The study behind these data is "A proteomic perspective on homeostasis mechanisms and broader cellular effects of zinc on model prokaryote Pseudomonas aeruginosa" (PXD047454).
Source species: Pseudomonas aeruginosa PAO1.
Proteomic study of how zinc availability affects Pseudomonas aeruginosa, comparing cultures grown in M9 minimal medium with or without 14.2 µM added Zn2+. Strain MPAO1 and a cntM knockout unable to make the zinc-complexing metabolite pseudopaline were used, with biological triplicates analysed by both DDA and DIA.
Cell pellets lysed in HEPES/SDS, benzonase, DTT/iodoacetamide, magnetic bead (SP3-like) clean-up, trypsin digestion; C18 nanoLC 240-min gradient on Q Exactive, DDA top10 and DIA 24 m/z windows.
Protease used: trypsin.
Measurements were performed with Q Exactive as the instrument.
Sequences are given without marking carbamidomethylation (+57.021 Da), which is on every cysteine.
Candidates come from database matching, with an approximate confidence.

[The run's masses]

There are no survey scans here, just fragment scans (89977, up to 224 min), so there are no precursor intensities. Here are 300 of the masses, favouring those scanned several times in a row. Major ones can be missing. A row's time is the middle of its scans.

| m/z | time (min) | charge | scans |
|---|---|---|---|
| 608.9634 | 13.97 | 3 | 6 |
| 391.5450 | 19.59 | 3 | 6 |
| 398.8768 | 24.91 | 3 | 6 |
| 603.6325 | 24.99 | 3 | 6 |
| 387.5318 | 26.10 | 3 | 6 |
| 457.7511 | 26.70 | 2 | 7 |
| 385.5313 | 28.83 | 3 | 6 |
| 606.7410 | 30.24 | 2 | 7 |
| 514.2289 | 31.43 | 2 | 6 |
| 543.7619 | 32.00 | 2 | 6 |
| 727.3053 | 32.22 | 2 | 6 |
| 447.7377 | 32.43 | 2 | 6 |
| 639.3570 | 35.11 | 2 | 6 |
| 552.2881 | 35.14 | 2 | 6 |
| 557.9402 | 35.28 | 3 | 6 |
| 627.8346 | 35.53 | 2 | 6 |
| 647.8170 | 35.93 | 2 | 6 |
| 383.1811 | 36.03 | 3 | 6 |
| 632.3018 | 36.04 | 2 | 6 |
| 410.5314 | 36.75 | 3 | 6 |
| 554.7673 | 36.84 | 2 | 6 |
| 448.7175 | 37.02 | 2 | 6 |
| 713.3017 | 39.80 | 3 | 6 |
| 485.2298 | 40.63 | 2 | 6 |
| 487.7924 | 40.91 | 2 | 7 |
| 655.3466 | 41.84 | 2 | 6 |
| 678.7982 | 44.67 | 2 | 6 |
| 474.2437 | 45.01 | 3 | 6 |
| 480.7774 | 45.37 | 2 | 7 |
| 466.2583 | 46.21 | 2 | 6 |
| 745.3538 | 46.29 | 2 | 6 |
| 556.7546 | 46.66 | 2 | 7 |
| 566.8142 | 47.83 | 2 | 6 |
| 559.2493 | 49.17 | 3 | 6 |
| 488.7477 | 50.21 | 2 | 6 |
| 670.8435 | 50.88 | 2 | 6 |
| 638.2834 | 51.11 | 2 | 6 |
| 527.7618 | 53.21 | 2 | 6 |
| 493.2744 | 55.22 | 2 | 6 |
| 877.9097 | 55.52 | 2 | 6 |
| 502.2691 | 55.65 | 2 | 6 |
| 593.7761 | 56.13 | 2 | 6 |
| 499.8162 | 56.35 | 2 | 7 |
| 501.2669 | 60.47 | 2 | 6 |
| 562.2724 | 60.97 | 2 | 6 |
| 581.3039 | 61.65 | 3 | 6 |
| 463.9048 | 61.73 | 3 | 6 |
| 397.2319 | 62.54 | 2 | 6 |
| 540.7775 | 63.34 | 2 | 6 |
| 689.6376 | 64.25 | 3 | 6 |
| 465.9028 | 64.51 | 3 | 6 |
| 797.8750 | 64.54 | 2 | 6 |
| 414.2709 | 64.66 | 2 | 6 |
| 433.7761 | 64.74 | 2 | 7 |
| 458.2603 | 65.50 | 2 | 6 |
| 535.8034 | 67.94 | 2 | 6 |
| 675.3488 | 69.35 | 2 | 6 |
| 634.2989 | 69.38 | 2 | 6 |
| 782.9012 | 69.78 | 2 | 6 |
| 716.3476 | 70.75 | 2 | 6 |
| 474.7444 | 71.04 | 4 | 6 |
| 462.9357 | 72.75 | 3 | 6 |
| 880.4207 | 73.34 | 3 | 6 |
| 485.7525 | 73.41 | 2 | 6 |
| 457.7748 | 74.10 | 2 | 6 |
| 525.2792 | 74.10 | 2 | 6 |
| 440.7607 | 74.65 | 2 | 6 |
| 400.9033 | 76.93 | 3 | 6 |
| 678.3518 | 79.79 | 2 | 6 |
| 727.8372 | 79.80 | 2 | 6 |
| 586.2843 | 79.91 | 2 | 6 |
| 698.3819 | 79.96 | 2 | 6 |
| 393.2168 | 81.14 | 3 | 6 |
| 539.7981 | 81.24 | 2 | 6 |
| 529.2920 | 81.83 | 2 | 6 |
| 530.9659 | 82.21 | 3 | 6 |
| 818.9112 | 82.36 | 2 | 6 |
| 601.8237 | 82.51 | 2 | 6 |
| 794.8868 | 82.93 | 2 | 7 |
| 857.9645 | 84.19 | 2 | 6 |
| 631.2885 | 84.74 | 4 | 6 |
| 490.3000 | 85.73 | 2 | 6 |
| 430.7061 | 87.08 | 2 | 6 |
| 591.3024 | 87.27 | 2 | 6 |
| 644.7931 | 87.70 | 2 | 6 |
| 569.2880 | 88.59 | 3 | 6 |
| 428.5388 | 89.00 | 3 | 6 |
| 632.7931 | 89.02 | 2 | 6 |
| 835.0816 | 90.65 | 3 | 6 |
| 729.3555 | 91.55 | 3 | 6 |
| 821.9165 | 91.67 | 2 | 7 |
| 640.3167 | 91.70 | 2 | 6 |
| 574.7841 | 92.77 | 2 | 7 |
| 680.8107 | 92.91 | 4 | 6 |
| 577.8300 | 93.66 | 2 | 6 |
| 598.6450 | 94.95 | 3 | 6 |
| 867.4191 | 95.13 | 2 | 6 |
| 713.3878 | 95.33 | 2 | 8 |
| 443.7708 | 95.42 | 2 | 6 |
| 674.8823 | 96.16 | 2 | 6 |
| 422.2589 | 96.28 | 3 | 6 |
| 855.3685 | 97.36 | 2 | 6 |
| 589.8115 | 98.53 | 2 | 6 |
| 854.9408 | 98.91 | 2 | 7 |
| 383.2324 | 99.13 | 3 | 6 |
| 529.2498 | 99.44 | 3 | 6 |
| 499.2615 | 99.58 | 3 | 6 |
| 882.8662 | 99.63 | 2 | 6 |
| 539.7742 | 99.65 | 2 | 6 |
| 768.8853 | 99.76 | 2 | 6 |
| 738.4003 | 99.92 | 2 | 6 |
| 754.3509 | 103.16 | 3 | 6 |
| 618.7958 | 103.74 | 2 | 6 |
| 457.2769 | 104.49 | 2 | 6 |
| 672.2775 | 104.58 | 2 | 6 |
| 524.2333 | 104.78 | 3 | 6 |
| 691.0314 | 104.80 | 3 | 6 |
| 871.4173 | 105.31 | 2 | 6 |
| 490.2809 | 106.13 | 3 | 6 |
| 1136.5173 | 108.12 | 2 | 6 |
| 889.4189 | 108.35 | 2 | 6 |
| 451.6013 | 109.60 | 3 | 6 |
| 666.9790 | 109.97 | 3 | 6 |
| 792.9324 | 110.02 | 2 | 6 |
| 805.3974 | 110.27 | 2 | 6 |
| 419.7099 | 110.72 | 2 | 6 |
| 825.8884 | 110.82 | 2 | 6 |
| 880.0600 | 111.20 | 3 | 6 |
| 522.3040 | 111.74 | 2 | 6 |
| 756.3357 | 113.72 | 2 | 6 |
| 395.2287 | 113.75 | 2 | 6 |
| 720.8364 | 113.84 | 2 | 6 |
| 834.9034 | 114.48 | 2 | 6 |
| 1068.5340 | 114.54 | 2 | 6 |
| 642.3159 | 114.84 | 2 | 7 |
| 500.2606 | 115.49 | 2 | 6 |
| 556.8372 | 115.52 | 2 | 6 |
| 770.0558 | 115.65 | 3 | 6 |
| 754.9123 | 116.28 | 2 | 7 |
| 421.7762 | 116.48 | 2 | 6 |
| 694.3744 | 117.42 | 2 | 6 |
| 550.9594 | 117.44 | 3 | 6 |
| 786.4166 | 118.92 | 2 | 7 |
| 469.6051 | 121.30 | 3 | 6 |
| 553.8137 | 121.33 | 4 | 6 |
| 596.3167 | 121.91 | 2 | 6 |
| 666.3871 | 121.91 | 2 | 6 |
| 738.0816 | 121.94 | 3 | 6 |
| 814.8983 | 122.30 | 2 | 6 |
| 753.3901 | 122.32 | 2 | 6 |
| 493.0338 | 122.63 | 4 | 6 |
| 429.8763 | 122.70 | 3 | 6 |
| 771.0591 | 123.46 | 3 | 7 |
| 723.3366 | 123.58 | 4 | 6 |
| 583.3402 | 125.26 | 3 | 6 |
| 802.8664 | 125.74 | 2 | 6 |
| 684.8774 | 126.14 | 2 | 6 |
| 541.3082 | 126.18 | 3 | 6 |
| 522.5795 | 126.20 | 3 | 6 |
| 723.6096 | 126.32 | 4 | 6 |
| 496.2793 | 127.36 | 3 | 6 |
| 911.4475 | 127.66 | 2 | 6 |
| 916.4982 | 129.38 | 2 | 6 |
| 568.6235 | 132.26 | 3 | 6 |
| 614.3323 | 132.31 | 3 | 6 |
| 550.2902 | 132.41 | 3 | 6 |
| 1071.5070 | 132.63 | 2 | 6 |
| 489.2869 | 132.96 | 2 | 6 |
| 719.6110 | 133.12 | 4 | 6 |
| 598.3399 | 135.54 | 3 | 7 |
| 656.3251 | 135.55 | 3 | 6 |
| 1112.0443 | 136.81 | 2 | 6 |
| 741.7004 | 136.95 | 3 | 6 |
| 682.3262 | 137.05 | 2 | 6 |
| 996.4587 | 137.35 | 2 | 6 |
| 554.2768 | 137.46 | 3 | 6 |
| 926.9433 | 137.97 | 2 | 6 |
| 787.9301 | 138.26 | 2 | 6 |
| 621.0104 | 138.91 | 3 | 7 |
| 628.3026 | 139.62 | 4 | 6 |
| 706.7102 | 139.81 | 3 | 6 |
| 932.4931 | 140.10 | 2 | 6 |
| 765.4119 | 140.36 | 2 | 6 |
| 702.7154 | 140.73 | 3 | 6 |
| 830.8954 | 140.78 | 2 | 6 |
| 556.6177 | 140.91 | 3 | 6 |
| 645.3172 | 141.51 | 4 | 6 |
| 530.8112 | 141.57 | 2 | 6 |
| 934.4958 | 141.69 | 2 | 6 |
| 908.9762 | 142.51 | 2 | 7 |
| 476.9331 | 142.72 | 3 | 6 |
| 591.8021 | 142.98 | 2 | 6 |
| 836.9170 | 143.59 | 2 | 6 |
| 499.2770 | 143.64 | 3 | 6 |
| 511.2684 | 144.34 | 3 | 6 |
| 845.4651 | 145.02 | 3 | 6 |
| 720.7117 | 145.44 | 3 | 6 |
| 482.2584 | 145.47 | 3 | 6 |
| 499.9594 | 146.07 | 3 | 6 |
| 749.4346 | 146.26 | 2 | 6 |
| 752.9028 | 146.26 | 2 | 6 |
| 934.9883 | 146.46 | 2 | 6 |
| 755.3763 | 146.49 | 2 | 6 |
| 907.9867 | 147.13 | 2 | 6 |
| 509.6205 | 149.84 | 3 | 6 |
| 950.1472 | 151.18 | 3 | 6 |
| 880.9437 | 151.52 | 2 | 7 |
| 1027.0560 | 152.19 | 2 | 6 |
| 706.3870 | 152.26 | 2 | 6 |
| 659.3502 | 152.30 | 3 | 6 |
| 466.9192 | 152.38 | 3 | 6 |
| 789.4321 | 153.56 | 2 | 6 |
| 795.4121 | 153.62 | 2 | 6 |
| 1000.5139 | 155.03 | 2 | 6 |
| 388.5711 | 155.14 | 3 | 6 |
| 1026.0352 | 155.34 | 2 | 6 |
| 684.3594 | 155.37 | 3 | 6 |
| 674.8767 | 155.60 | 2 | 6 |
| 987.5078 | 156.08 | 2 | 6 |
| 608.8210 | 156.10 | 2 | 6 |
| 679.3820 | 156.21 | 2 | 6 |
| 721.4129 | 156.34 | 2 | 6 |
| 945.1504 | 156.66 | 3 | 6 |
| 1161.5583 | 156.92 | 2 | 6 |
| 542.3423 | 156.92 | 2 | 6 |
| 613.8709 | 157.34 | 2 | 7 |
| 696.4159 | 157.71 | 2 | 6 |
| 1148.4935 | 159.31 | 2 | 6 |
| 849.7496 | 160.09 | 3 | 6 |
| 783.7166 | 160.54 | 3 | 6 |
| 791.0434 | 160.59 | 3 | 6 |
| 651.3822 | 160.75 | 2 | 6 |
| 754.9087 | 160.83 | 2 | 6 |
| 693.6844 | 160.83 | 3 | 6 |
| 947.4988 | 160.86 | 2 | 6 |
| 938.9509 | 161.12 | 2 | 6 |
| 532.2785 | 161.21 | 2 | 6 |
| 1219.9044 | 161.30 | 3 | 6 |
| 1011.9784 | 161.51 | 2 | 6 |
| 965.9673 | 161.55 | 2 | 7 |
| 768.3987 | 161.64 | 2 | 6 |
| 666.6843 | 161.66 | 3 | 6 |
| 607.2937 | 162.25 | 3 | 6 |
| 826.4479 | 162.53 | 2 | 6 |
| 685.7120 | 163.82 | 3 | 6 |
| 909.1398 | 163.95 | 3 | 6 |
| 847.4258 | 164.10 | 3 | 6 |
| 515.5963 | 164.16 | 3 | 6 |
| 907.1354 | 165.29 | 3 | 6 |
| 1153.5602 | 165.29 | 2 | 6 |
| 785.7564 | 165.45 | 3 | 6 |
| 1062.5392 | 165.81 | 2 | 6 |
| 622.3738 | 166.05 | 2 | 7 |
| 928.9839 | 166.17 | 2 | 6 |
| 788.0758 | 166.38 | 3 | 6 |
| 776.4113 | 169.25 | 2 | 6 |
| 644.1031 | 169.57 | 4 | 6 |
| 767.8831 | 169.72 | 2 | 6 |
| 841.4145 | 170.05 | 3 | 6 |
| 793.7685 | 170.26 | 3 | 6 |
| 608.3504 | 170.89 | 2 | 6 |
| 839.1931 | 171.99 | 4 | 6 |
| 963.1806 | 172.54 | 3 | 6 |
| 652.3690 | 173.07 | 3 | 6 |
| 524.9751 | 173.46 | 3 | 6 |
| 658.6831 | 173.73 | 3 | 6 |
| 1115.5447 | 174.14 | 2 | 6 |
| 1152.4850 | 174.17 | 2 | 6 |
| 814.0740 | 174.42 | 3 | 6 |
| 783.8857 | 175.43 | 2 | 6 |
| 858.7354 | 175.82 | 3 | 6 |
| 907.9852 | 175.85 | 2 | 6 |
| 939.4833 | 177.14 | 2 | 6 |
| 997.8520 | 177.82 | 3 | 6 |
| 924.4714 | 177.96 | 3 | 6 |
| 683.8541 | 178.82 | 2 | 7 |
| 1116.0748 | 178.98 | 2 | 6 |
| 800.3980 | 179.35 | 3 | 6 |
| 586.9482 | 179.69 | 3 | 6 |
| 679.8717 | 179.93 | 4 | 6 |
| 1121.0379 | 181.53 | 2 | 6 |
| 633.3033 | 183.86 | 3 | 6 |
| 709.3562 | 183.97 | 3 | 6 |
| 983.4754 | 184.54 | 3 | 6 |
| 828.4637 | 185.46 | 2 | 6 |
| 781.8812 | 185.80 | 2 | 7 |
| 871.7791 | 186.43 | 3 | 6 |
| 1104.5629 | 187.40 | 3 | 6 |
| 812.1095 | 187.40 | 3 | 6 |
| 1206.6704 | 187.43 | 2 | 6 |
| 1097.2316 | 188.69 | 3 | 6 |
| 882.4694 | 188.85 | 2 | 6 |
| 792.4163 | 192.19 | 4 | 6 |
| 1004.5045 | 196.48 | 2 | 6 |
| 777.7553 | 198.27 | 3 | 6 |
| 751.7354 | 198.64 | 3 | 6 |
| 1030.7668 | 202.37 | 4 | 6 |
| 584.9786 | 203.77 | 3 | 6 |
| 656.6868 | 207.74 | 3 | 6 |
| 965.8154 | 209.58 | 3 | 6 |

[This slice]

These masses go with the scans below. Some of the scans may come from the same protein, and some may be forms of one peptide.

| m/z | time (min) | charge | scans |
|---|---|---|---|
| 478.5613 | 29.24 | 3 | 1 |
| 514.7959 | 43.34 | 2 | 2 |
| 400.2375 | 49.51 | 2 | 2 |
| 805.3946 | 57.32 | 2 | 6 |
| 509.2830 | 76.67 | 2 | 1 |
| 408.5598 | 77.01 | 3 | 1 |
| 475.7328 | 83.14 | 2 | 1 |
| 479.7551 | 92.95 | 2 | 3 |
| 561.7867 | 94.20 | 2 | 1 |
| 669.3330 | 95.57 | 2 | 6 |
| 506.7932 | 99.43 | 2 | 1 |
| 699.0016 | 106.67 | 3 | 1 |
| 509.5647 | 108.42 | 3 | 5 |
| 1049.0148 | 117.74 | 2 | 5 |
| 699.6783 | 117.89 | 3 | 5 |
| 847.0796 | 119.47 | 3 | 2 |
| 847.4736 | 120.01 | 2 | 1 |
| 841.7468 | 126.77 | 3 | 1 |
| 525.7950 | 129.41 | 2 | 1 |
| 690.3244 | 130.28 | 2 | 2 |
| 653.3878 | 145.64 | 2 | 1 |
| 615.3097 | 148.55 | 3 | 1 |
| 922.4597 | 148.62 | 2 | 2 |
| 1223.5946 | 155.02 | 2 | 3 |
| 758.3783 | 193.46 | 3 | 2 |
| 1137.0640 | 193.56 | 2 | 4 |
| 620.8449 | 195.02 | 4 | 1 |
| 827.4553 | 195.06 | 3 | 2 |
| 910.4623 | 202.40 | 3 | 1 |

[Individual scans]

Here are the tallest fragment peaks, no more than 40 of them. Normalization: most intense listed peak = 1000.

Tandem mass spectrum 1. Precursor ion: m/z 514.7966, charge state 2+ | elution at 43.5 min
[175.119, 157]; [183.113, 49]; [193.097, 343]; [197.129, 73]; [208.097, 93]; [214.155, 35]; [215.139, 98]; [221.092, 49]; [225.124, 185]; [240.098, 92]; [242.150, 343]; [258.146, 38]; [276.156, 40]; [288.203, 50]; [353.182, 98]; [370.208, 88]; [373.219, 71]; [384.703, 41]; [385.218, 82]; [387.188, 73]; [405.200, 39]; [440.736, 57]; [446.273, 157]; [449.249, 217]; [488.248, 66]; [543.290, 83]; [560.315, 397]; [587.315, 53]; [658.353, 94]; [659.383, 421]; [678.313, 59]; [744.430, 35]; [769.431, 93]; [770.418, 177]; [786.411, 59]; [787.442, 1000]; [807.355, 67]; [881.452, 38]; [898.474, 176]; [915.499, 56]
Shortlist:
1) LQQVNGTIR [99%]
Ion assignments: y1 (175.119), internal TI-18 (197.129), a2 (214.155), internal TI (215.139), b2-17 (225.124), b2 (242.150), y2 (288.203), b3-17 (353.182), b3 (370.208), y7-18^2+ (385.218), y4 (446.273), y8-18^2+ (449.249), y5-17 (543.290), y5 (560.315), y6 (659.383), y7-18 (769.431), y7-17 (770.418), y7 (787.442), y8-17 (898.474), y8 (915.499)

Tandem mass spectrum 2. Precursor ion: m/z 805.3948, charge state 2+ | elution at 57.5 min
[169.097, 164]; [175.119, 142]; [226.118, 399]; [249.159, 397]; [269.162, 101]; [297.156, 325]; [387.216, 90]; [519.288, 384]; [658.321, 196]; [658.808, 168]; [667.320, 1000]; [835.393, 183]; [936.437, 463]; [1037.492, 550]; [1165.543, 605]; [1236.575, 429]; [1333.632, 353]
Shortlist:
1) LYPAGATTNSDSGVTR [99%]
Ion assignments: internal PA (169.097), y1 (175.119), internal PAG (226.118), a2 (249.159), internal PAGA (297.156), y5 (519.288), y14-18^2+ (658.321), y14-17^2+ (658.808), y14^2+ (667.320), y8 (835.393), y9 (936.437), y10 (1037.492), y12 (1165.543), y13 (1236.575), y14 (1333.632)

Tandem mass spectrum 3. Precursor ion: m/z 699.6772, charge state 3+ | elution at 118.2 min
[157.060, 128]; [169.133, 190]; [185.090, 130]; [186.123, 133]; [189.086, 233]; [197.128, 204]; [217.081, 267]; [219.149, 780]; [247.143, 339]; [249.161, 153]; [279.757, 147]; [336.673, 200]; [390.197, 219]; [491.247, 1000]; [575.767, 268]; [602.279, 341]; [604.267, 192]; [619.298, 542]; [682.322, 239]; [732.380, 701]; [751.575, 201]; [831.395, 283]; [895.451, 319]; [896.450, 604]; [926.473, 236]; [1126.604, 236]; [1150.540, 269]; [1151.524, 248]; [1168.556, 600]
Shortlist:
1) VFADNGINVSGQYLQTNEK [90%]
Ion assignments: a2 (219.149), b2 (247.143), y3 (390.197), y4 (491.247), y10-17^2+ (575.767), y5-17 (602.279), b6 (604.267), y5 (619.298), y12-17^2+ (682.322), y6 (732.380), b8 (831.395), y7 (895.451), y10-17 (1150.540)

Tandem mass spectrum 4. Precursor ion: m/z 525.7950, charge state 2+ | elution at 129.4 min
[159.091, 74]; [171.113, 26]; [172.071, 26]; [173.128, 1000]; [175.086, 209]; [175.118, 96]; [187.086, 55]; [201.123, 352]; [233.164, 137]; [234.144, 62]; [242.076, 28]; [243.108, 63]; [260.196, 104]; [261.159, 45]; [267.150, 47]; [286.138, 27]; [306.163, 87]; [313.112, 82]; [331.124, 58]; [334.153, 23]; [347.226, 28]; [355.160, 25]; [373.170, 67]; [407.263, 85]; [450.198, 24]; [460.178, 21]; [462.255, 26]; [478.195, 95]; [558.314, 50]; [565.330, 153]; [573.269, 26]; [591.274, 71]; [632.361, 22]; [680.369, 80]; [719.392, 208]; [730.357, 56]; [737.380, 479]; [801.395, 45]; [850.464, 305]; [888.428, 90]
Shortlist:
1) SLIGDSAFLK [99%]
Ion assignments: internal IG (171.113), a2 (173.128), b2 (201.123), internal FL-28 (233.164), y2 (260.196), internal FL (261.159), internal IGD (286.138), internal GDSA (331.124), internal IGDS (373.170), y3 (407.263), y5 (565.330), y7 (737.380), y8 (850.464)
Probable second peptide in the scan: FWSGIDLSK (2+, m/z 526.77): y2 (234.144), b2 (334.153), y3 (347.226), y4 (462.255), y6 (632.361), y7 (719.392)

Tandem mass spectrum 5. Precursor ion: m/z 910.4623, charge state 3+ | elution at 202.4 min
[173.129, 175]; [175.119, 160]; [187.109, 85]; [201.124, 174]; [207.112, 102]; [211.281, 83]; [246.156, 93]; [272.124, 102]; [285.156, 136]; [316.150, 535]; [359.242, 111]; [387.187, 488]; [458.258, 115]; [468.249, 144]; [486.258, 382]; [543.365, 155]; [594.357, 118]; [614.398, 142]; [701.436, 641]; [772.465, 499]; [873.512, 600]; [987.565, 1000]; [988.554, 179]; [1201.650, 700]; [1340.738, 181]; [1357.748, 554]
Shortlist:
1) SLDAVVEDCVNAVGVDVNTASAALLAR [99%]
Ion assignments: a2 (173.129), y1 (175.119), b2 (201.124), y2 (246.156), internal GVD (272.124), internal VNA (285.156), b3 (316.150), y3 (359.242), b4 (387.187), a5 (458.258), b5-18 (468.249), b5 (486.258), y5 (543.365), y6 (614.398), y7 (701.436), y8 (772.465), y9 (873.512), y10 (987.565), y12 (1201.650), y14-17 (1340.738), y14 (1357.748)

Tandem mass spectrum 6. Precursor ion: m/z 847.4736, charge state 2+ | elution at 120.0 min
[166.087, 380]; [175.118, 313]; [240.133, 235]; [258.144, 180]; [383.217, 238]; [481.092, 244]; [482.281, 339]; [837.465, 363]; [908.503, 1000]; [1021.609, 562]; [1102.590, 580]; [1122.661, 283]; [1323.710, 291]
Shortlist:
1) ISGLNSTLAQNIVAHR [99%]
Ion assignments: y1 (175.118), b3-18 (240.133), b3 (258.144), y3 (383.217), y4 (482.281), y7 (837.465), y8 (908.503), y12 (1323.710)

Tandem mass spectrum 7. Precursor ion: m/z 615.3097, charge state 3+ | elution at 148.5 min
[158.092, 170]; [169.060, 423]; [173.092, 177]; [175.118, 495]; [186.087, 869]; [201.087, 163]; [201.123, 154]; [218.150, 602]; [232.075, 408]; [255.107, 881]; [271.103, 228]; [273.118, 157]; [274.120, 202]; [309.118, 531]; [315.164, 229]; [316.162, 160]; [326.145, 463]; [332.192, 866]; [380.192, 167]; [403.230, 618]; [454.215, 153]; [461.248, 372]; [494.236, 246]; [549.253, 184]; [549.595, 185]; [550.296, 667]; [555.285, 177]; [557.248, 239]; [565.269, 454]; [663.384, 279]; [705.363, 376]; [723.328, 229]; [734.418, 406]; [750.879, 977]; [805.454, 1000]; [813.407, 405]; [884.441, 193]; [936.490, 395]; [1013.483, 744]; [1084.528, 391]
Shortlist:
1) GQSAPPANNAMAALFANAK [99%]
Ion assignments: a2 (158.092), b2-17 (169.060), b2 (186.087), y2-17 (201.123), y2 (218.150), b3-18 (255.107), b3 (273.118), internal AMA (274.120), y3-17 (315.164), b4-18 (326.145), y3 (332.192), internal PPAN (380.192), y4 (403.230), internal PPANN (494.236), y5 (550.296), internal PPANNA (565.269), y6 (663.384), b8 (723.328), y7 (734.418), y15^2+ (750.879), y8 (805.454), y9 (936.490)
Probable second peptide in the scan: RVEAEVEAEAK (2+, m/z 615.82): b7 (813.407), b8 (884.441), b9 (1013.483), b10 (1084.528)

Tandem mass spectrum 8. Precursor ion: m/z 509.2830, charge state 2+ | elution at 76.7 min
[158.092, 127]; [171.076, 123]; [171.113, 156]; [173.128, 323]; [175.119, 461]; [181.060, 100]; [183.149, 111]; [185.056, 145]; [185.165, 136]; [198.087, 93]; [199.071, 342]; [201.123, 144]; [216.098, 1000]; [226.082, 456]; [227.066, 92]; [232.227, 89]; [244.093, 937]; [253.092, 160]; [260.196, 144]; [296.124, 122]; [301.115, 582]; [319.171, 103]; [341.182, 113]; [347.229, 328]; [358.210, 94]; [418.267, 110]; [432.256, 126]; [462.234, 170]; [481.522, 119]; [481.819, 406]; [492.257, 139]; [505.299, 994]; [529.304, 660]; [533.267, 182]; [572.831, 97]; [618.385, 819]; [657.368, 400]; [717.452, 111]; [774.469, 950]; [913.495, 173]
Shortlist:
1) NEGVLSASLK [99%]
Ion assignments: internal LS-28 (173.128), internal LS (201.123), a2 (216.098), b2-18 (226.082), b2-17 (227.066), b2 (244.093), y2 (260.196), b3 (301.115), y3 (347.229), y4 (418.267), y5 (505.299), y6 (618.385), y7 (717.452), y8 (774.469)

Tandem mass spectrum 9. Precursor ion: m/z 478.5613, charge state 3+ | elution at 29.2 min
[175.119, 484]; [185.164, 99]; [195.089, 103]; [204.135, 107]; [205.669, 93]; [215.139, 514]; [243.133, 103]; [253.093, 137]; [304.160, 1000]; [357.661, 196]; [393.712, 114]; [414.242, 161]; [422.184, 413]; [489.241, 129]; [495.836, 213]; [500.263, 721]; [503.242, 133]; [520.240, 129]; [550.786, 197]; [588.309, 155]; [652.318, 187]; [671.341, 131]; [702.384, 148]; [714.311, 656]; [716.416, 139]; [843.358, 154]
Shortlist:
1) MSDTPGEKVEGQR [99%]
Ion assignments: y1 (175.119), y4 (489.241), y9^2+ (500.263), y10^2+ (550.786), y5 (588.309)

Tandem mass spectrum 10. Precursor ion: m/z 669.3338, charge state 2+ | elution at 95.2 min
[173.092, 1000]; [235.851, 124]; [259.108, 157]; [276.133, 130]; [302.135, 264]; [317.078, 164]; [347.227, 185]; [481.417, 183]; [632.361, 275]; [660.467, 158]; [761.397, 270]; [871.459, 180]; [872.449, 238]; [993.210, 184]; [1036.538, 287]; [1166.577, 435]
Shortlist:
1) TAEFQEGVESLK [90%]
Ion assignments: b2 (173.092), internal FQ (276.133), b3 (302.135), y3 (347.227), y6 (632.361), y7 (761.397), y8-18 (871.459), y8-17 (872.449), y9 (1036.538)

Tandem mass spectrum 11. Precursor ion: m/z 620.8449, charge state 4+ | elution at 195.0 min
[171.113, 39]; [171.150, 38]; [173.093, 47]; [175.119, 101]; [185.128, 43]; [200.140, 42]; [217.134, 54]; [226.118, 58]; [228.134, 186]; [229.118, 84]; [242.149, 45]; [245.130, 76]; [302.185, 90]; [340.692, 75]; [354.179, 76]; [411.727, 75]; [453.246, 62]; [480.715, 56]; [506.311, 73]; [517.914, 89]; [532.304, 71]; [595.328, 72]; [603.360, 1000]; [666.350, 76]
Shortlist:
1) VQPQQVAAAVALLDEGSTVPFIAR [60%]
2) none of these [40%]
Ion assignments: internal VA (171.113), y1 (175.119), internal AL (185.128), a2 (200.140), internal PF-28 (217.134), internal QP (226.118), b2 (228.134), internal LD (229.118), internal VAA (242.149), internal PF (245.130), y5^2+ (302.185), internal QPQ (354.179), b4 (453.246), y4 (506.311), y5 (603.360)

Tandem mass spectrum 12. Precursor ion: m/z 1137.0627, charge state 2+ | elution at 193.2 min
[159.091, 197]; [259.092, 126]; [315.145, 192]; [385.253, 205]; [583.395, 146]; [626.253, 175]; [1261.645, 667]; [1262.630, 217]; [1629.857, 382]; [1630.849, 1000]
Shortlist:
1) EEWQAPASLPFGDFDVVPLR [90%]
Ion assignments: imm(W) (159.091), b2 (259.092), internal WQ (315.145), y3 (385.253), y5 (583.395), b5-18 (626.253), y11 (1261.645), y15 (1629.857)

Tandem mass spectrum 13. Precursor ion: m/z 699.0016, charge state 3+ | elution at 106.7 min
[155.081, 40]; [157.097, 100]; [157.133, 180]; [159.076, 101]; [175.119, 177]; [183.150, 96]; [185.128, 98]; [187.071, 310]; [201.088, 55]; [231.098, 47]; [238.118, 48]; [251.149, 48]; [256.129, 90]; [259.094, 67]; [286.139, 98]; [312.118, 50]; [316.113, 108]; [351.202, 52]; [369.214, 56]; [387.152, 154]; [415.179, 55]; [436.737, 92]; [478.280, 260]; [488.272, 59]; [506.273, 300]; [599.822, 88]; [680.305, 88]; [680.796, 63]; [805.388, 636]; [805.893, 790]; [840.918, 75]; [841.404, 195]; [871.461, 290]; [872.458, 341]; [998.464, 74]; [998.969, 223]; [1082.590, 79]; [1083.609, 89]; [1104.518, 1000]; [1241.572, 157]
Shortlist:
1) VGEEAPGTLHPCEVMIAER [90%]
Ion assignments: b2 (157.097), y1 (175.119), internal PGT-18 (238.118), internal PGT (256.129), b3 (286.139), internal GEE (316.113), internal PGTL (369.214), internal GEEA (387.152), b4 (415.179), internal PGTLH (506.273), b13-18^2+ (680.305), y14^2+ (805.388), y14^2+ isotope (805.893), y15^2+ (840.918), y18^2+ (998.464), y9 (1104.518), y10 (1241.572)

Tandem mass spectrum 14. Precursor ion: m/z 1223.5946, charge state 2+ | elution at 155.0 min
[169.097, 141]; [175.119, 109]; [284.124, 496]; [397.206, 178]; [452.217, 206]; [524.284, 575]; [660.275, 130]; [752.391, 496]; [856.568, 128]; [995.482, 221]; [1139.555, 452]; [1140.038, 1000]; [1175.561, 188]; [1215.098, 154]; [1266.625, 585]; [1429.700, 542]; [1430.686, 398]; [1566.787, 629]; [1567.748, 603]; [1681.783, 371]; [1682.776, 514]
Shortlist: unidentified

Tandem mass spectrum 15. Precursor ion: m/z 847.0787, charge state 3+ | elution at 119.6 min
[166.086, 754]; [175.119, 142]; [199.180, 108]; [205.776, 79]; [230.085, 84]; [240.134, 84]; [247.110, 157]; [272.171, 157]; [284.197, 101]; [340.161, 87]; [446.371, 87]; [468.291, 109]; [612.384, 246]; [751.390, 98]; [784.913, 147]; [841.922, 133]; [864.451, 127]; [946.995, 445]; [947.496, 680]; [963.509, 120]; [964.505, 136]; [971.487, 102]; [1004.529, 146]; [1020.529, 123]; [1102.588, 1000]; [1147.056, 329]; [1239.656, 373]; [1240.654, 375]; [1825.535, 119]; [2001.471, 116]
Shortlist:
1) VM[Oxidation]NGDNPLDASAVHPETYPLVQR [90%]
Ion assignments: y1 (175.119), b2 (247.110), y5 (612.384), y15^2+ (841.922), y17^2+ (946.995), y17^2+ isotope (947.496), y9 (1102.588), y21^2+ (1147.056), y10 (1239.656), y10 isotope (1240.654)

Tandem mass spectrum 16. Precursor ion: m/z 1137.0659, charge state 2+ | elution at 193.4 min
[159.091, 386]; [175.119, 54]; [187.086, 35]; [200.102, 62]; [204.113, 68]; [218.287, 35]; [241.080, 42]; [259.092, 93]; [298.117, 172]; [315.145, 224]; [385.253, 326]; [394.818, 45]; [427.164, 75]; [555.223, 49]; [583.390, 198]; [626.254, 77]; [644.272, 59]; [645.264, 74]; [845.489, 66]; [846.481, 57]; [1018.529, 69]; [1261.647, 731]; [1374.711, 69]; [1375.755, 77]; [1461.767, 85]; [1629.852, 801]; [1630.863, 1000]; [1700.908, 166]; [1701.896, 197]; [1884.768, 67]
Same precursor as scan 12 and at about the same time. Recurring here: scan 12's b2, y3, y5, y11 and y15.
Shortlist:
1) EEWQAPASLPFGDFDVVPLR [90%]
Ion assignments: imm(W) (159.091), y1 (175.119), internal QA (200.102), b2-18 (241.080), b2 (259.092), internal WQ (315.145), y3 (385.253), b3-18 (427.164), b4-18 (555.223), y5 (583.390), b5-18 (626.254), b5 (644.272), y7 (845.489), y11 (1261.647), y13 (1461.767), y15 (1629.852), y15 isotope (1630.863), y16 (1700.908), y16 isotope (1701.896)

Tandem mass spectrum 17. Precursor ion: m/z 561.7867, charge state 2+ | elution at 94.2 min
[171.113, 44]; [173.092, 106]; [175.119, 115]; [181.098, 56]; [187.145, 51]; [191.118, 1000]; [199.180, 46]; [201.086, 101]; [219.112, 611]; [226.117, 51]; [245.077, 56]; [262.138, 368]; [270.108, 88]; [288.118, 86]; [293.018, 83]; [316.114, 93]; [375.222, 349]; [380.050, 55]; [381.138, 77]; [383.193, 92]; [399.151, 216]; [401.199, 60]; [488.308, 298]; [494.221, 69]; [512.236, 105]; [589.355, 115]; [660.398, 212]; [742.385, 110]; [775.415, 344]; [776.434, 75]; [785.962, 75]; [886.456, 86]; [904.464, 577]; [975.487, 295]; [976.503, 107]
Shortlist:
1) FAEDATLLDK [99%]
Ion assignments: internal AT (173.092), a2 (191.118), internal AE (201.086), b2 (219.112), internal ED (245.077), y2 (262.138), internal DAT-18 (270.108), internal DAT (288.118), internal AED (316.114), y3 (375.222), internal DATL (401.199), y4 (488.308), y5 (589.355), y6 (660.398), y7 (775.415), y8-18 (886.456), y8 (904.464), y9 (975.487)

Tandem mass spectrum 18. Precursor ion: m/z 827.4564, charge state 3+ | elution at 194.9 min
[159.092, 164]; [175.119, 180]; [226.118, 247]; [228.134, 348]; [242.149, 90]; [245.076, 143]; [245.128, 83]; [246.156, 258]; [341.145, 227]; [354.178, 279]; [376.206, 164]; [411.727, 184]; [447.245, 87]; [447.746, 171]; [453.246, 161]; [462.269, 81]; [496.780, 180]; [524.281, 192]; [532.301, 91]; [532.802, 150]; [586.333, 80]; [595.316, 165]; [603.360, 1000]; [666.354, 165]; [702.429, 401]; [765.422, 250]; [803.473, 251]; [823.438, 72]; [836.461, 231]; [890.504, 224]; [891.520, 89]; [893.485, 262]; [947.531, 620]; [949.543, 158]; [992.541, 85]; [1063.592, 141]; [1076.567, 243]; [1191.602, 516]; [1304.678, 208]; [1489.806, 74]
Shortlist:
1) VQPQQVAAAVALLDEGSTVPFIAR [99%]
Ion assignments: y1 (175.119), internal QP (226.118), b2 (228.134), internal VAA (242.149), internal DE (245.076), internal PF (245.128), y2 (246.156), internal QPQ (354.178), b4 (453.246), internal PQQVA (524.281), y5-17 (586.333), internal PQQVAA (595.316), y5 (603.360), y6 (702.429), y7 (803.473), y8 (890.504), b9 (893.485), y9 (947.531), b10 (992.541), b11 (1063.592), y10 (1076.567), y11 (1191.602), y12 (1304.678)

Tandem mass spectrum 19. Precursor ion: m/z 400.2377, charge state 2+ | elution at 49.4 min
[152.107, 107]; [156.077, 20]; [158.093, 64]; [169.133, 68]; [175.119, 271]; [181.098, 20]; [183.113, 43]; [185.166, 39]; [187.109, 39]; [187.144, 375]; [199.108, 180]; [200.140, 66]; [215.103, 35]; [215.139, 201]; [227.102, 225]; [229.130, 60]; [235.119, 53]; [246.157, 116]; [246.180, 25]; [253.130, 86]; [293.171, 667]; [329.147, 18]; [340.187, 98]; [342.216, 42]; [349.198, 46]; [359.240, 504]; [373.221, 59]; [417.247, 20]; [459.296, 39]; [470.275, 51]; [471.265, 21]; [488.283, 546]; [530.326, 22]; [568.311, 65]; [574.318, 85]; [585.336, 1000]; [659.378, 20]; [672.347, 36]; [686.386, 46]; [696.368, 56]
Shortlist:
1) LTPELAR [99%]
Ion assignments: y1-17 (158.093), y1 (175.119), internal TP-18 (181.098), a2 (187.144), internal TP (199.108), b2 (215.139), internal PE (227.102), y2-17 (229.130), y2 (246.157), y5^2+ (293.171), internal PEL (340.187), y3-17 (342.216), y3 (359.240), y4-18 (470.275), y4 (488.283), y5-17 (568.311), y5 (585.336), y6 (686.386)

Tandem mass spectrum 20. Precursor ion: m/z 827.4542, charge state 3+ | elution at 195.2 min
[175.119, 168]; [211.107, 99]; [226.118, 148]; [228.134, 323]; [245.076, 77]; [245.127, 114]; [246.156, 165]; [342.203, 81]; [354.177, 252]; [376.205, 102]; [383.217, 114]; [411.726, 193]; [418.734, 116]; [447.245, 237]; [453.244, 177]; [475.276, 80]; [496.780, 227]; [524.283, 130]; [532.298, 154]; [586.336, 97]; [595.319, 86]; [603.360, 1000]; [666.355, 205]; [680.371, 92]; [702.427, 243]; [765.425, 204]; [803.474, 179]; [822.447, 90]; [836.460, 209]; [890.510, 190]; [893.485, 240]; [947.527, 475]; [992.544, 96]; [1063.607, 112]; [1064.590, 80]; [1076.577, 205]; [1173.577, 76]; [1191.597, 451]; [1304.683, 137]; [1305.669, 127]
Same precursor as scan 18 and at about the same time. Shared peaks include that scan's y5, y6, y7, y8, y9, y10, y11 and y12.
Shortlist:
1) VQPQQVAAAVALLDEGSTVPFIAR [99%]
Ion assignments: y1 (175.119), b2-17 (211.107), internal QP (226.118), b2 (228.134), internal DE (245.076), internal PF (245.127), y2 (246.156), internal LLD (342.203), internal QPQ (354.177), b4 (453.244), internal PQQVA (524.283), y5-17 (586.336), internal PQQVAA (595.319), y5 (603.360), b6 (680.371), y6 (702.427), y7 (803.474), b8 (822.447), y8 (890.510), b9 (893.485), y9 (947.527), b10 (992.544), y10 (1076.577), y11-18 (1173.577), y11 (1191.597), y12 (1304.683)

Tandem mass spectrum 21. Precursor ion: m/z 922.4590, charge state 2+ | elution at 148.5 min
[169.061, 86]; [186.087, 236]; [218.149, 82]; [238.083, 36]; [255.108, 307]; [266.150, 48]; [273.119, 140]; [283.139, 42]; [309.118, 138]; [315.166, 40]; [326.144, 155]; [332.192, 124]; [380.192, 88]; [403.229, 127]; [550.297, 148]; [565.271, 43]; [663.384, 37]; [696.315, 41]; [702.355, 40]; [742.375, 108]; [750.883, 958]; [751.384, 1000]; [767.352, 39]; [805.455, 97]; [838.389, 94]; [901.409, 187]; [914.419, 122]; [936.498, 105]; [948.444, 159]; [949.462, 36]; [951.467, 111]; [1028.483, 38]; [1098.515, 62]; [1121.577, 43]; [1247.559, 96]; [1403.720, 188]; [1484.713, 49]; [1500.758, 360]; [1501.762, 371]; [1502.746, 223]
The same neutral mass as scan 7, at another charge and at about the same time. Shared peaks include scan 7's y2, y3, y4, y5, y6, y8, y9 and y15^2+.
Shortlist:
1) GQSAPPANNAMAALFANAK [99%]
Ion assignments: b2-17 (169.061), b2 (186.087), y2 (218.149), b3-18 (255.108), internal APP (266.150), b3 (273.119), internal PAN (283.139), y3-17 (315.166), b4-18 (326.144), y3 (332.192), internal PPAN (380.192), y4 (403.229), y5 (550.297), internal PPANNA (565.271), y6 (663.384), y14^2+ (702.355), y15-17^2+ (742.375), y15^2+ (750.883), y15^2+ isotope (751.384), y8 (805.455), y9 (936.498), y11 (1121.577), y15 (1500.758), y15 isotope (1501.762)

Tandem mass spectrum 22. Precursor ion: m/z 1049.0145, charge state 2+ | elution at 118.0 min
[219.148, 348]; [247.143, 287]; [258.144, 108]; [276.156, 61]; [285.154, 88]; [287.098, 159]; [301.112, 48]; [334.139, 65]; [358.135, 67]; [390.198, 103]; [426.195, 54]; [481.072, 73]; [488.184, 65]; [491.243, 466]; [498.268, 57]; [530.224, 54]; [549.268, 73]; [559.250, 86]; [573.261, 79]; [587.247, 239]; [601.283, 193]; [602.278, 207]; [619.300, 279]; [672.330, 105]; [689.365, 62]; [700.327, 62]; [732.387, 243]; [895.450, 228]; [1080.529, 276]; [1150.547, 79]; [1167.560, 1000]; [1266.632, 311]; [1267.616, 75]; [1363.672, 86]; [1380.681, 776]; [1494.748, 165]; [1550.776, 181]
The same neutral mass as scan 3, at another charge and at about the same time. Shared peaks include that scan's b2, y3, y4, y5, y6 and y7.
Shortlist:
1) VFADNGINVSGQYLQTNEK [99%]
Ion assignments: a2 (219.148), b2 (247.143), y2-18 (258.144), y2 (276.156), internal NGI (285.154), internal DNG (287.098), internal ADN (301.112), internal FAD (334.139), internal ADNG (358.135), y3 (390.198), y4 (491.243), b5-17 (530.224), b6-17 (587.247), y5-17 (602.278), y5 (619.300), b7-17 (700.327), y6 (732.387), y7 (895.450), y9 (1080.529), y10 (1167.560), y11 (1266.632), y12 (1380.681), y14 (1550.776)

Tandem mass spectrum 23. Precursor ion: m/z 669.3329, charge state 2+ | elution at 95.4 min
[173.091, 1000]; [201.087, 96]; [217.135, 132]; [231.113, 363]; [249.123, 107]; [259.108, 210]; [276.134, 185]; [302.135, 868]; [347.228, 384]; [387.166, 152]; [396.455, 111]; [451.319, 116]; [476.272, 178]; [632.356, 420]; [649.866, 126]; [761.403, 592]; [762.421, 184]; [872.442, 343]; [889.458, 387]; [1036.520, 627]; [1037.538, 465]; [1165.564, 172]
The same precursor as scan 10 and at about the same time. The peaks in common include that scan's b2, b3, y3, y6, y7 and y9.
Shortlist:
1) TAEFQEGVESLK [99%]
Ion assignments: b2 (173.091), internal AE (201.087), internal FQ (276.134), b3 (302.135), y3 (347.228), y4 (476.272), y6 (632.356), y7 (761.403), y8-17 (872.442), y8 (889.458), y9 (1036.520), y10 (1165.564)

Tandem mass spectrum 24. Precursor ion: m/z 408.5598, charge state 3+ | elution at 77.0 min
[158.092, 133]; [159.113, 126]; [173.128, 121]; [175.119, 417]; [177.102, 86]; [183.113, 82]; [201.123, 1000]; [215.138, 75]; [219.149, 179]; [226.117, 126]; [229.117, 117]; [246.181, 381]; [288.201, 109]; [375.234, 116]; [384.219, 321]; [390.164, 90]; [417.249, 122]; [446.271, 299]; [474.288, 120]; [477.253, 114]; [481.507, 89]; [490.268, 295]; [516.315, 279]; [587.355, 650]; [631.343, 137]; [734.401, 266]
Shortlist:
1) FVKDPYEVVK [80%]
2) none of these [20%]
Ion assignments: y3^2+ (173.128), a2 (219.149), y2 (246.181), b3 (375.234), internal PYE (390.164), y4 (474.288), b4 (490.268), y6 (734.401)

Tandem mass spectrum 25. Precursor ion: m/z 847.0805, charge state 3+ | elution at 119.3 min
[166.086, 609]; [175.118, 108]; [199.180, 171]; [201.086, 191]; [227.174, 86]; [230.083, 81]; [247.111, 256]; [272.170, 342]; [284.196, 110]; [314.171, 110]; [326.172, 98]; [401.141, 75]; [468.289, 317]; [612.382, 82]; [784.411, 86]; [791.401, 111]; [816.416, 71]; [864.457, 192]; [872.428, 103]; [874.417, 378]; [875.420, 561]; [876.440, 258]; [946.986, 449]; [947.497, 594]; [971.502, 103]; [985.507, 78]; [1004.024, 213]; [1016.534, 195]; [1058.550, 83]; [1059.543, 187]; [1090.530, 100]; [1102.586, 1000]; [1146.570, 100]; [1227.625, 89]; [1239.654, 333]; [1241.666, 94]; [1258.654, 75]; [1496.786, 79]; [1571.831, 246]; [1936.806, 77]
The same precursor as scan 15 and at about the same time. Recurring here: scan 15's b2, y1, y5, y9, y10 and y17^2+.
Shortlist:
1) VM[Oxidation]NGDNPLDASAVHPETYPLVQR [90%]
Ion assignments: y1 (175.118), b2 (247.111), internal PLD (326.172), internal NGDN (401.141), y5 (612.382), y14^2+ (784.411), y17^2+ (946.986), y18^2+ (1004.024), y9 (1102.586), y10 (1239.654), y13 (1496.786)

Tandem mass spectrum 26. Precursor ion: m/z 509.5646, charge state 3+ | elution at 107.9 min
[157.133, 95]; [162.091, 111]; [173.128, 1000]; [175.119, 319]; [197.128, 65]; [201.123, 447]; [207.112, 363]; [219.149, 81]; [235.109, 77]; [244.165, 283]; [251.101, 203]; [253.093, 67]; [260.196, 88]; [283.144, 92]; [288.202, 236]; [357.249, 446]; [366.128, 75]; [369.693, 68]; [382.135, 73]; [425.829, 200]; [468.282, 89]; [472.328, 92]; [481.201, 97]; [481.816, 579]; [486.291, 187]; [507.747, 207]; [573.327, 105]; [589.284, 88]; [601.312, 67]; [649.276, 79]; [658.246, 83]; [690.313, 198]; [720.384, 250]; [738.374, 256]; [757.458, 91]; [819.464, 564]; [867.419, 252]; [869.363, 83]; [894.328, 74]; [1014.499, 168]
Shortlist:
1) FSDYFEHDEPLK [99%]
Ion assignments: a2 (207.112), b2 (235.109), y2 (260.196), y3 (357.249), internal SDY (366.128), y6^2+ (369.693), internal EHD (382.135), y4-18 (468.282), y4 (486.291), y8^2+ (507.747), y9^2+ (589.284), y5 (601.312), y11^2+ (690.313), y6 (738.374), y7 (867.419), y8 (1014.499)

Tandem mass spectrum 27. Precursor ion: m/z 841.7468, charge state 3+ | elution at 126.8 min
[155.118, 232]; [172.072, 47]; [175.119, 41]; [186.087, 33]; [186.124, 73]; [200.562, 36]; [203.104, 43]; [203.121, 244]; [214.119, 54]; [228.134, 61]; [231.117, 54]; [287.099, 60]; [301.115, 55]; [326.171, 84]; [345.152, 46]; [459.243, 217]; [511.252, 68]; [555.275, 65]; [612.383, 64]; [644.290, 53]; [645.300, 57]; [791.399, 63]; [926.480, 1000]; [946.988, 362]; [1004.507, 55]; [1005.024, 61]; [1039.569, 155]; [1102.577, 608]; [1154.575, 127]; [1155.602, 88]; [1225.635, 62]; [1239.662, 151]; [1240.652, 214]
Relative to scan 15, this peptide measures about 16.00 Da lighter. Shared peaks include that scan's y1, y5, y9, y10 and y17^2+. Shifted by that mass: scan 15's b2 to 231.117.
Shortlist:
1) VMNGDNPLDASAVHPETYPLVQR [90%]
Ion assignments: y1 (175.119), a2 (203.121), b2 (231.117), internal NGD (287.099), internal PLD (326.171), internal PLDASA (555.275), y5 (612.383), y17^2+ (946.988), y9 (1102.577), y10 (1239.662)

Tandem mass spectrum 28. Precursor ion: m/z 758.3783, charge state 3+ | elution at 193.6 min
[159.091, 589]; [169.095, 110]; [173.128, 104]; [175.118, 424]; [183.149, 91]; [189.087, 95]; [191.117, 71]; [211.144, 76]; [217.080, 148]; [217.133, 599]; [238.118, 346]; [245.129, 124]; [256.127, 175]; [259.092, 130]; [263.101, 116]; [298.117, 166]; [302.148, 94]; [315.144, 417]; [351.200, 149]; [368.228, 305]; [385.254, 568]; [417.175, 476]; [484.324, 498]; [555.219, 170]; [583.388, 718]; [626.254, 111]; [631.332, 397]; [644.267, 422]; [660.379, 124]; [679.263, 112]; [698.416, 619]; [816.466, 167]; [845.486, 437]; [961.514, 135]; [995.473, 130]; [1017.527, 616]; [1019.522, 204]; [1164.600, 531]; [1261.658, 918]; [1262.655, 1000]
The same neutral mass as scan 12, in a different charge state and at about the same time. The peaks in common include scan 12's b2, y3, y5 and y11.
Shortlist:
1) EEWQAPASLPFGDFDVVPLR [99%]
Ion assignments: imm(W) (159.091), internal AP (169.095), y1 (175.118), internal LP-28 (183.149), internal LP (211.144), internal PF-28 (217.133), internal PAS-18 (238.118), internal PF (245.129), internal PAS (256.127), b2 (259.092), internal DF (263.101), internal PFG (302.148), internal WQ (315.144), y3-17 (368.228), y3 (385.254), a3 (417.175), y4 (484.324), b4-18 (555.219), y5 (583.388), b5-18 (626.254), y11^2+ (631.332), b5 (644.267), y6 (698.416), y7 (845.486), y9 (1017.527), y10 (1164.600), y11 (1261.658), y11 isotope (1262.655)

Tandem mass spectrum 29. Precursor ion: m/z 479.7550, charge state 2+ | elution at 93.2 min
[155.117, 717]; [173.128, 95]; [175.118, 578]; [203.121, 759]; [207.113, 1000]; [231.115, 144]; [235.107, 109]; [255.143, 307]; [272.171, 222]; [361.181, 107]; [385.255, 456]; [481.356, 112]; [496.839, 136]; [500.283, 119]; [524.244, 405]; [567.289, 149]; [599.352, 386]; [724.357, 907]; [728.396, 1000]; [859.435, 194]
Shortlist:
1) VMEVDIPR [99%]
Ion assignments: y1 (175.118), a2 (203.121), b2 (231.115), y2-17 (255.143), y2 (272.171), y3 (385.255), y4 (500.283), y5 (599.352), y6 (728.396), y7 (859.435)

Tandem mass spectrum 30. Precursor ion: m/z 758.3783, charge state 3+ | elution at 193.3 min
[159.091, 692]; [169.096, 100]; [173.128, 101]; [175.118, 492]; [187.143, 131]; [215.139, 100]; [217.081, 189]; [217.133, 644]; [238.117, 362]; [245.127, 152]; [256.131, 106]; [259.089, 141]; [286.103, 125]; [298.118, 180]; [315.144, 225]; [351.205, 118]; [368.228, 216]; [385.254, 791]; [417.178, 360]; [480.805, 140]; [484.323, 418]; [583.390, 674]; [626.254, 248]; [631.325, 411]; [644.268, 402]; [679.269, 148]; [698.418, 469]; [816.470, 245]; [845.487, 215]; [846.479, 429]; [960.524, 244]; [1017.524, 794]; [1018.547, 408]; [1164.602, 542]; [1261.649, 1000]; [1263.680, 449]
The same precursor as scan 28 and at about the same time. Shared peaks include that scan's y3, y4, y5, y6, y7, y10, y11 and y11^2+.
Shortlist:
1) EEWQAPASLPFGDFDVVPLR [99%]
Ion assignments: imm(W) (159.091), internal AP (169.096), y1 (175.118), internal PF-28 (217.133), internal PAS-18 (238.117), internal PF (245.127), internal PAS (256.131), b2 (259.089), internal WQ (315.144), y3-17 (368.228), y3 (385.254), a3 (417.178), y4 (484.323), y5 (583.390), b5-18 (626.254), y11^2+ (631.325), b5 (644.268), internal PFGDFD (679.269), y6 (698.418), y7 (845.487), y10 (1164.602), y11 (1261.649)

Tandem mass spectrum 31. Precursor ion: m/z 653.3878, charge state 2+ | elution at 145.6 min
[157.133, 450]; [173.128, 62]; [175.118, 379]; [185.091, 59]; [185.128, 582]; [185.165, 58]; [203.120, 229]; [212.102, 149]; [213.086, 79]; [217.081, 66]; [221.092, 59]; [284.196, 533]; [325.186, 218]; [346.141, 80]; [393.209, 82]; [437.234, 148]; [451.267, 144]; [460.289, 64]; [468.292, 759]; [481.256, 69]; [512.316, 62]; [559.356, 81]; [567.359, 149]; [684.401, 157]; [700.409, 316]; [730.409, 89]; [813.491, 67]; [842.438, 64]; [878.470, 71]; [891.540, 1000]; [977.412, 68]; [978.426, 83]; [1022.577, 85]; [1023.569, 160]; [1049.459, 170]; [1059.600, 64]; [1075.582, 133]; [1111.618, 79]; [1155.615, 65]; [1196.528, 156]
Shortlist:
1) AIVMPNLVPPVR [99%]
Ion assignments: a2 (157.133), y1 (175.118), b2 (185.128), internal PN (212.102), b3 (284.196), internal PNL (325.186), y4-17 (451.267), y4 (468.292), y5 (567.359), y8 (891.540), y9 (1022.577)

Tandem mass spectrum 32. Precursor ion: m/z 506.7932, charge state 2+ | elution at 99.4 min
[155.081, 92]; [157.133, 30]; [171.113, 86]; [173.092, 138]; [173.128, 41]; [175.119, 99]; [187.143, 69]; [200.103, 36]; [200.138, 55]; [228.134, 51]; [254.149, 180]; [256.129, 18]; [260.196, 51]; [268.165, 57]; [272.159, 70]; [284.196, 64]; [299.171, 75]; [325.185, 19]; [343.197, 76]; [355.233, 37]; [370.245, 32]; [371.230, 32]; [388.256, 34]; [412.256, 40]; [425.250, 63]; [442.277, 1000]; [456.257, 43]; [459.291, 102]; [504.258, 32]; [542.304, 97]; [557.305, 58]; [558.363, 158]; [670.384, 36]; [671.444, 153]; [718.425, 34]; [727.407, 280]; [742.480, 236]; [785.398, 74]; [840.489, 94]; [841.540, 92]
Shortlist:
1) ATLGLDPGLR [99%]
Ion assignments: b2-18 (155.081), internal LG (171.113), b2 (173.092), y1 (175.119), b3-18 (268.165), internal LGL (284.196), b4-18 (325.185), b4 (343.197), y4-17 (425.250), y4 (442.277), y5 (557.305), y6 (670.384), y7 (727.407), y8 (840.489)
Probable second peptide in the scan: ATVAIVAQLK (2+, m/z 507.32): y2 (260.196), b3 (272.159), y3 (388.256), y4 (459.291), y5 (558.363), y6 (671.444), y7 (742.480)

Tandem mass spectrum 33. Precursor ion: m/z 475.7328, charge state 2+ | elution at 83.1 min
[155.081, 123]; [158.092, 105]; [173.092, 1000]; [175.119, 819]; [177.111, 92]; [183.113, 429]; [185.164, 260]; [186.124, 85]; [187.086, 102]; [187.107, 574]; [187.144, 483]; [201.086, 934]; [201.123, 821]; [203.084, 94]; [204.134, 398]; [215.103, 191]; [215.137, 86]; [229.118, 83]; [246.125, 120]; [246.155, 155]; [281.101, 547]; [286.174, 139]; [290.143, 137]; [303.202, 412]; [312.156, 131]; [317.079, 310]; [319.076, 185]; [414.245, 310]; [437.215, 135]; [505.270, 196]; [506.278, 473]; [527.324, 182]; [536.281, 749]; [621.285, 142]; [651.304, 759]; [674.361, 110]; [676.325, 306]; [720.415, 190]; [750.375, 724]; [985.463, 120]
Shortlist:
1) AEVDVFDR [99%]
Ion assignments: y1-17 (158.092), a2 (173.092), y1 (175.119), internal VD-28 (187.107), b2 (201.086), internal EV-28 (201.123), internal VD (215.103), internal EV (229.118), y2 (290.143), y3 (437.215), y4 (536.281), y5 (651.304), y6 (750.375)

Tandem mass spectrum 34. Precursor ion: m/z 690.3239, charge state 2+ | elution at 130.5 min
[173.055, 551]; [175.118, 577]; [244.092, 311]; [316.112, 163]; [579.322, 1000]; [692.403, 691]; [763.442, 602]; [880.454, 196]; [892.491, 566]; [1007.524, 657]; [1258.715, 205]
Shortlist:
1) DGAEDEAISVFAR [99%]
Ion assignments: b2 (173.055), y1 (175.118), b3 (244.092), internal AED (316.112), y5 (579.322), y6 (692.403), y7 (763.442), y8 (892.491)

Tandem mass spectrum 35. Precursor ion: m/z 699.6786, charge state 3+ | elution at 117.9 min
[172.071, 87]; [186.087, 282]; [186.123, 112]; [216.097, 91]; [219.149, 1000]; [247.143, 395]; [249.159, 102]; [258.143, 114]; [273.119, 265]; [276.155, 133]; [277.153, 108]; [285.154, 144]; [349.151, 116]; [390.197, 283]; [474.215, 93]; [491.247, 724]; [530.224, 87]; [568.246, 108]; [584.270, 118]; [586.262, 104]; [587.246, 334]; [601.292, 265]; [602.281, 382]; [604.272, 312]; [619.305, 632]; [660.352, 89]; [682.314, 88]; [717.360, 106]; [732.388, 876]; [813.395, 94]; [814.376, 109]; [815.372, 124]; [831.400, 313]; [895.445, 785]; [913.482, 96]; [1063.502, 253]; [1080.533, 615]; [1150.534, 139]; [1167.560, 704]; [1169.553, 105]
Same neutral mass as scan 22, at another charge and at about the same time. The peaks in common include that scan's y2, y3, y4, y5, y6, y7, y9 and y10.
Shortlist:
1) VFADNGINVSGQYLQTNEK [99%]
Ion assignments: internal NG (172.071), internal GQ (186.087), internal TN (216.097), a2 (219.149), b2 (247.143), internal YL-28 (249.159), y2-18 (258.143), internal SGQ (273.119), y2 (276.155), internal YL (277.153), internal NGI (285.154), internal GQY (349.151), y3 (390.197), y4-17 (474.215), y4 (491.247), b5-17 (530.224), b6-18 (586.262), b6-17 (587.246), y5-18 (601.292), y5-17 (602.281), b6 (604.272), y5 (619.305), b7 (717.360), y6 (732.388), b8-18 (813.395), b8-17 (814.376), b8 (831.400), y7 (895.445), y9-17 (1063.502), y9 (1080.533), y10-17 (1150.534), y10 (1167.560)

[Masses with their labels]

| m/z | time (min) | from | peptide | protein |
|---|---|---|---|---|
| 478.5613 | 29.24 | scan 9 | MSDTPGEKVEGQR | S1 motif domain-containing protein (Q9HTY8) |
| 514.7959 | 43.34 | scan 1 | LQQVNGTIR | serA |
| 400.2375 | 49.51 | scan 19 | LTPELAR | S1 motif domain-containing protein (Q9HTY8) |
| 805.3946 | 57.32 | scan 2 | LYPAGATTNSDSGVTR | pyrC |
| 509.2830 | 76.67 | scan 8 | NEGVLSASLK | S1 motif domain-containing protein (Q9HTY8) |
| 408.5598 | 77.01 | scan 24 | FVKDPYEVVK (uncertain) | S1 motif domain-containing protein (Q9HTY8), if the peptide is right |
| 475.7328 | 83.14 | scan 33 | AEVDVFDR | pyrC |
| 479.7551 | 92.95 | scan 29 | VMEVDIPR | S1 motif domain-containing protein (Q9HTY8) |
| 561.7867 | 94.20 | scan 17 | FAEDATLLDK | S1 motif domain-containing protein (Q9HTY8) |
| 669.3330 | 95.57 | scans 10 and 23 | TAEFQEGVESLK | S1 motif domain-containing protein (Q9HTY8) |
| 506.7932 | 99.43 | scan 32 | ATLGLDPGLR | S1 motif domain-containing protein (Q9HTY8) |
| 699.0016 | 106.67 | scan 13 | VGEEAPGTLHPCEVMIAER | S1 motif domain-containing protein (Q9HTY8) |
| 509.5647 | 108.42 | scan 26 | FSDYFEHDEPLK | S1 motif domain-containing protein (Q9HTY8) |
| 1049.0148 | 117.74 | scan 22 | VFADNGINVSGQYLQTNEK | serA |
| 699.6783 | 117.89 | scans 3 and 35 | VFADNGINVSGQYLQTNEK | serA |
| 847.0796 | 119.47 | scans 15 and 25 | VM[Oxidation]NGDNPLDASAVHPETYPLVQR | S1 motif domain-containing protein (Q9HTY8) |
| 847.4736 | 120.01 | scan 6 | ISGLNSTLAQNIVAHR | S1 motif domain-containing protein (Q9HTY8) |
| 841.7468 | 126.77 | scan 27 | VMNGDNPLDASAVHPETYPLVQR | S1 motif domain-containing protein (Q9HTY8) |
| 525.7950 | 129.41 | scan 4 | SLIGDSAFLK | S1 motif domain-containing protein (Q9HTY8) |
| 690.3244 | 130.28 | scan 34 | DGAEDEAISVFAR | S1 motif domain-containing protein (Q9HTY8) |
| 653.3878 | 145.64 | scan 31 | AIVMPNLVPPVR | pyrC |
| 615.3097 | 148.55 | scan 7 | GQSAPPANNAMAALFANAK | S1 motif domain-containing protein (Q9HTY8) |
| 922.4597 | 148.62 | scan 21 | GQSAPPANNAMAALFANAK | S1 motif domain-containing protein (Q9HTY8) |
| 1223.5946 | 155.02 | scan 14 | not assigned | - |
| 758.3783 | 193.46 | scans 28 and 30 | EEWQAPASLPFGDFDVVPLR | pyrC |
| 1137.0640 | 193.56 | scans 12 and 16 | EEWQAPASLPFGDFDVVPLR | pyrC |
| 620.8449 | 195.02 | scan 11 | VQPQQVAAAVALLDEGSTVPFIAR (uncertain) | S1 motif domain-containing protein (Q9HTY8), if the peptide is right |
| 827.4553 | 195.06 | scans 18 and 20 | VQPQQVAAAVALLDEGSTVPFIAR | S1 motif domain-containing protein (Q9HTY8) |
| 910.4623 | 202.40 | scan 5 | SLDAVVEDCVNAVGVDVNTASAALLAR | S1 motif domain-containing protein (Q9HTY8) |

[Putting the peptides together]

- Scans 1, 3, 22 and 35: 2 peptides of D-3-phosphoglycerate dehydrogenase (serA, Q9I6H5). These scans cover residues 358-376 and 396-404 of its 409 residues.
- Scans 2, 12, 16, 28, 30, 31 and 33: 4 peptides of Dihydroorotase (pyrC, P72170). These scans cover residues 37-48, 101-116, 143-150 and 315-334 of its 348 residues.
- Scans 4, 5, 6, 7, 8, 9, 10, 13, 15, 17, 18, 19, 20, 21, 23, 25, 26, 27, 29, 32 and 34: 16 peptides of S1 motif domain-containing protein (PA5201, Q9HTY8). These scans cover residues 20-43, 87-93, 174-183, 209-220, 235-263, 303-315, 330-339, 486-528, 560-582, 593-602, 639-650, 709-716, 725-737 and 756-774 of its 779 residues. Scans 11 and 24 may belong here too.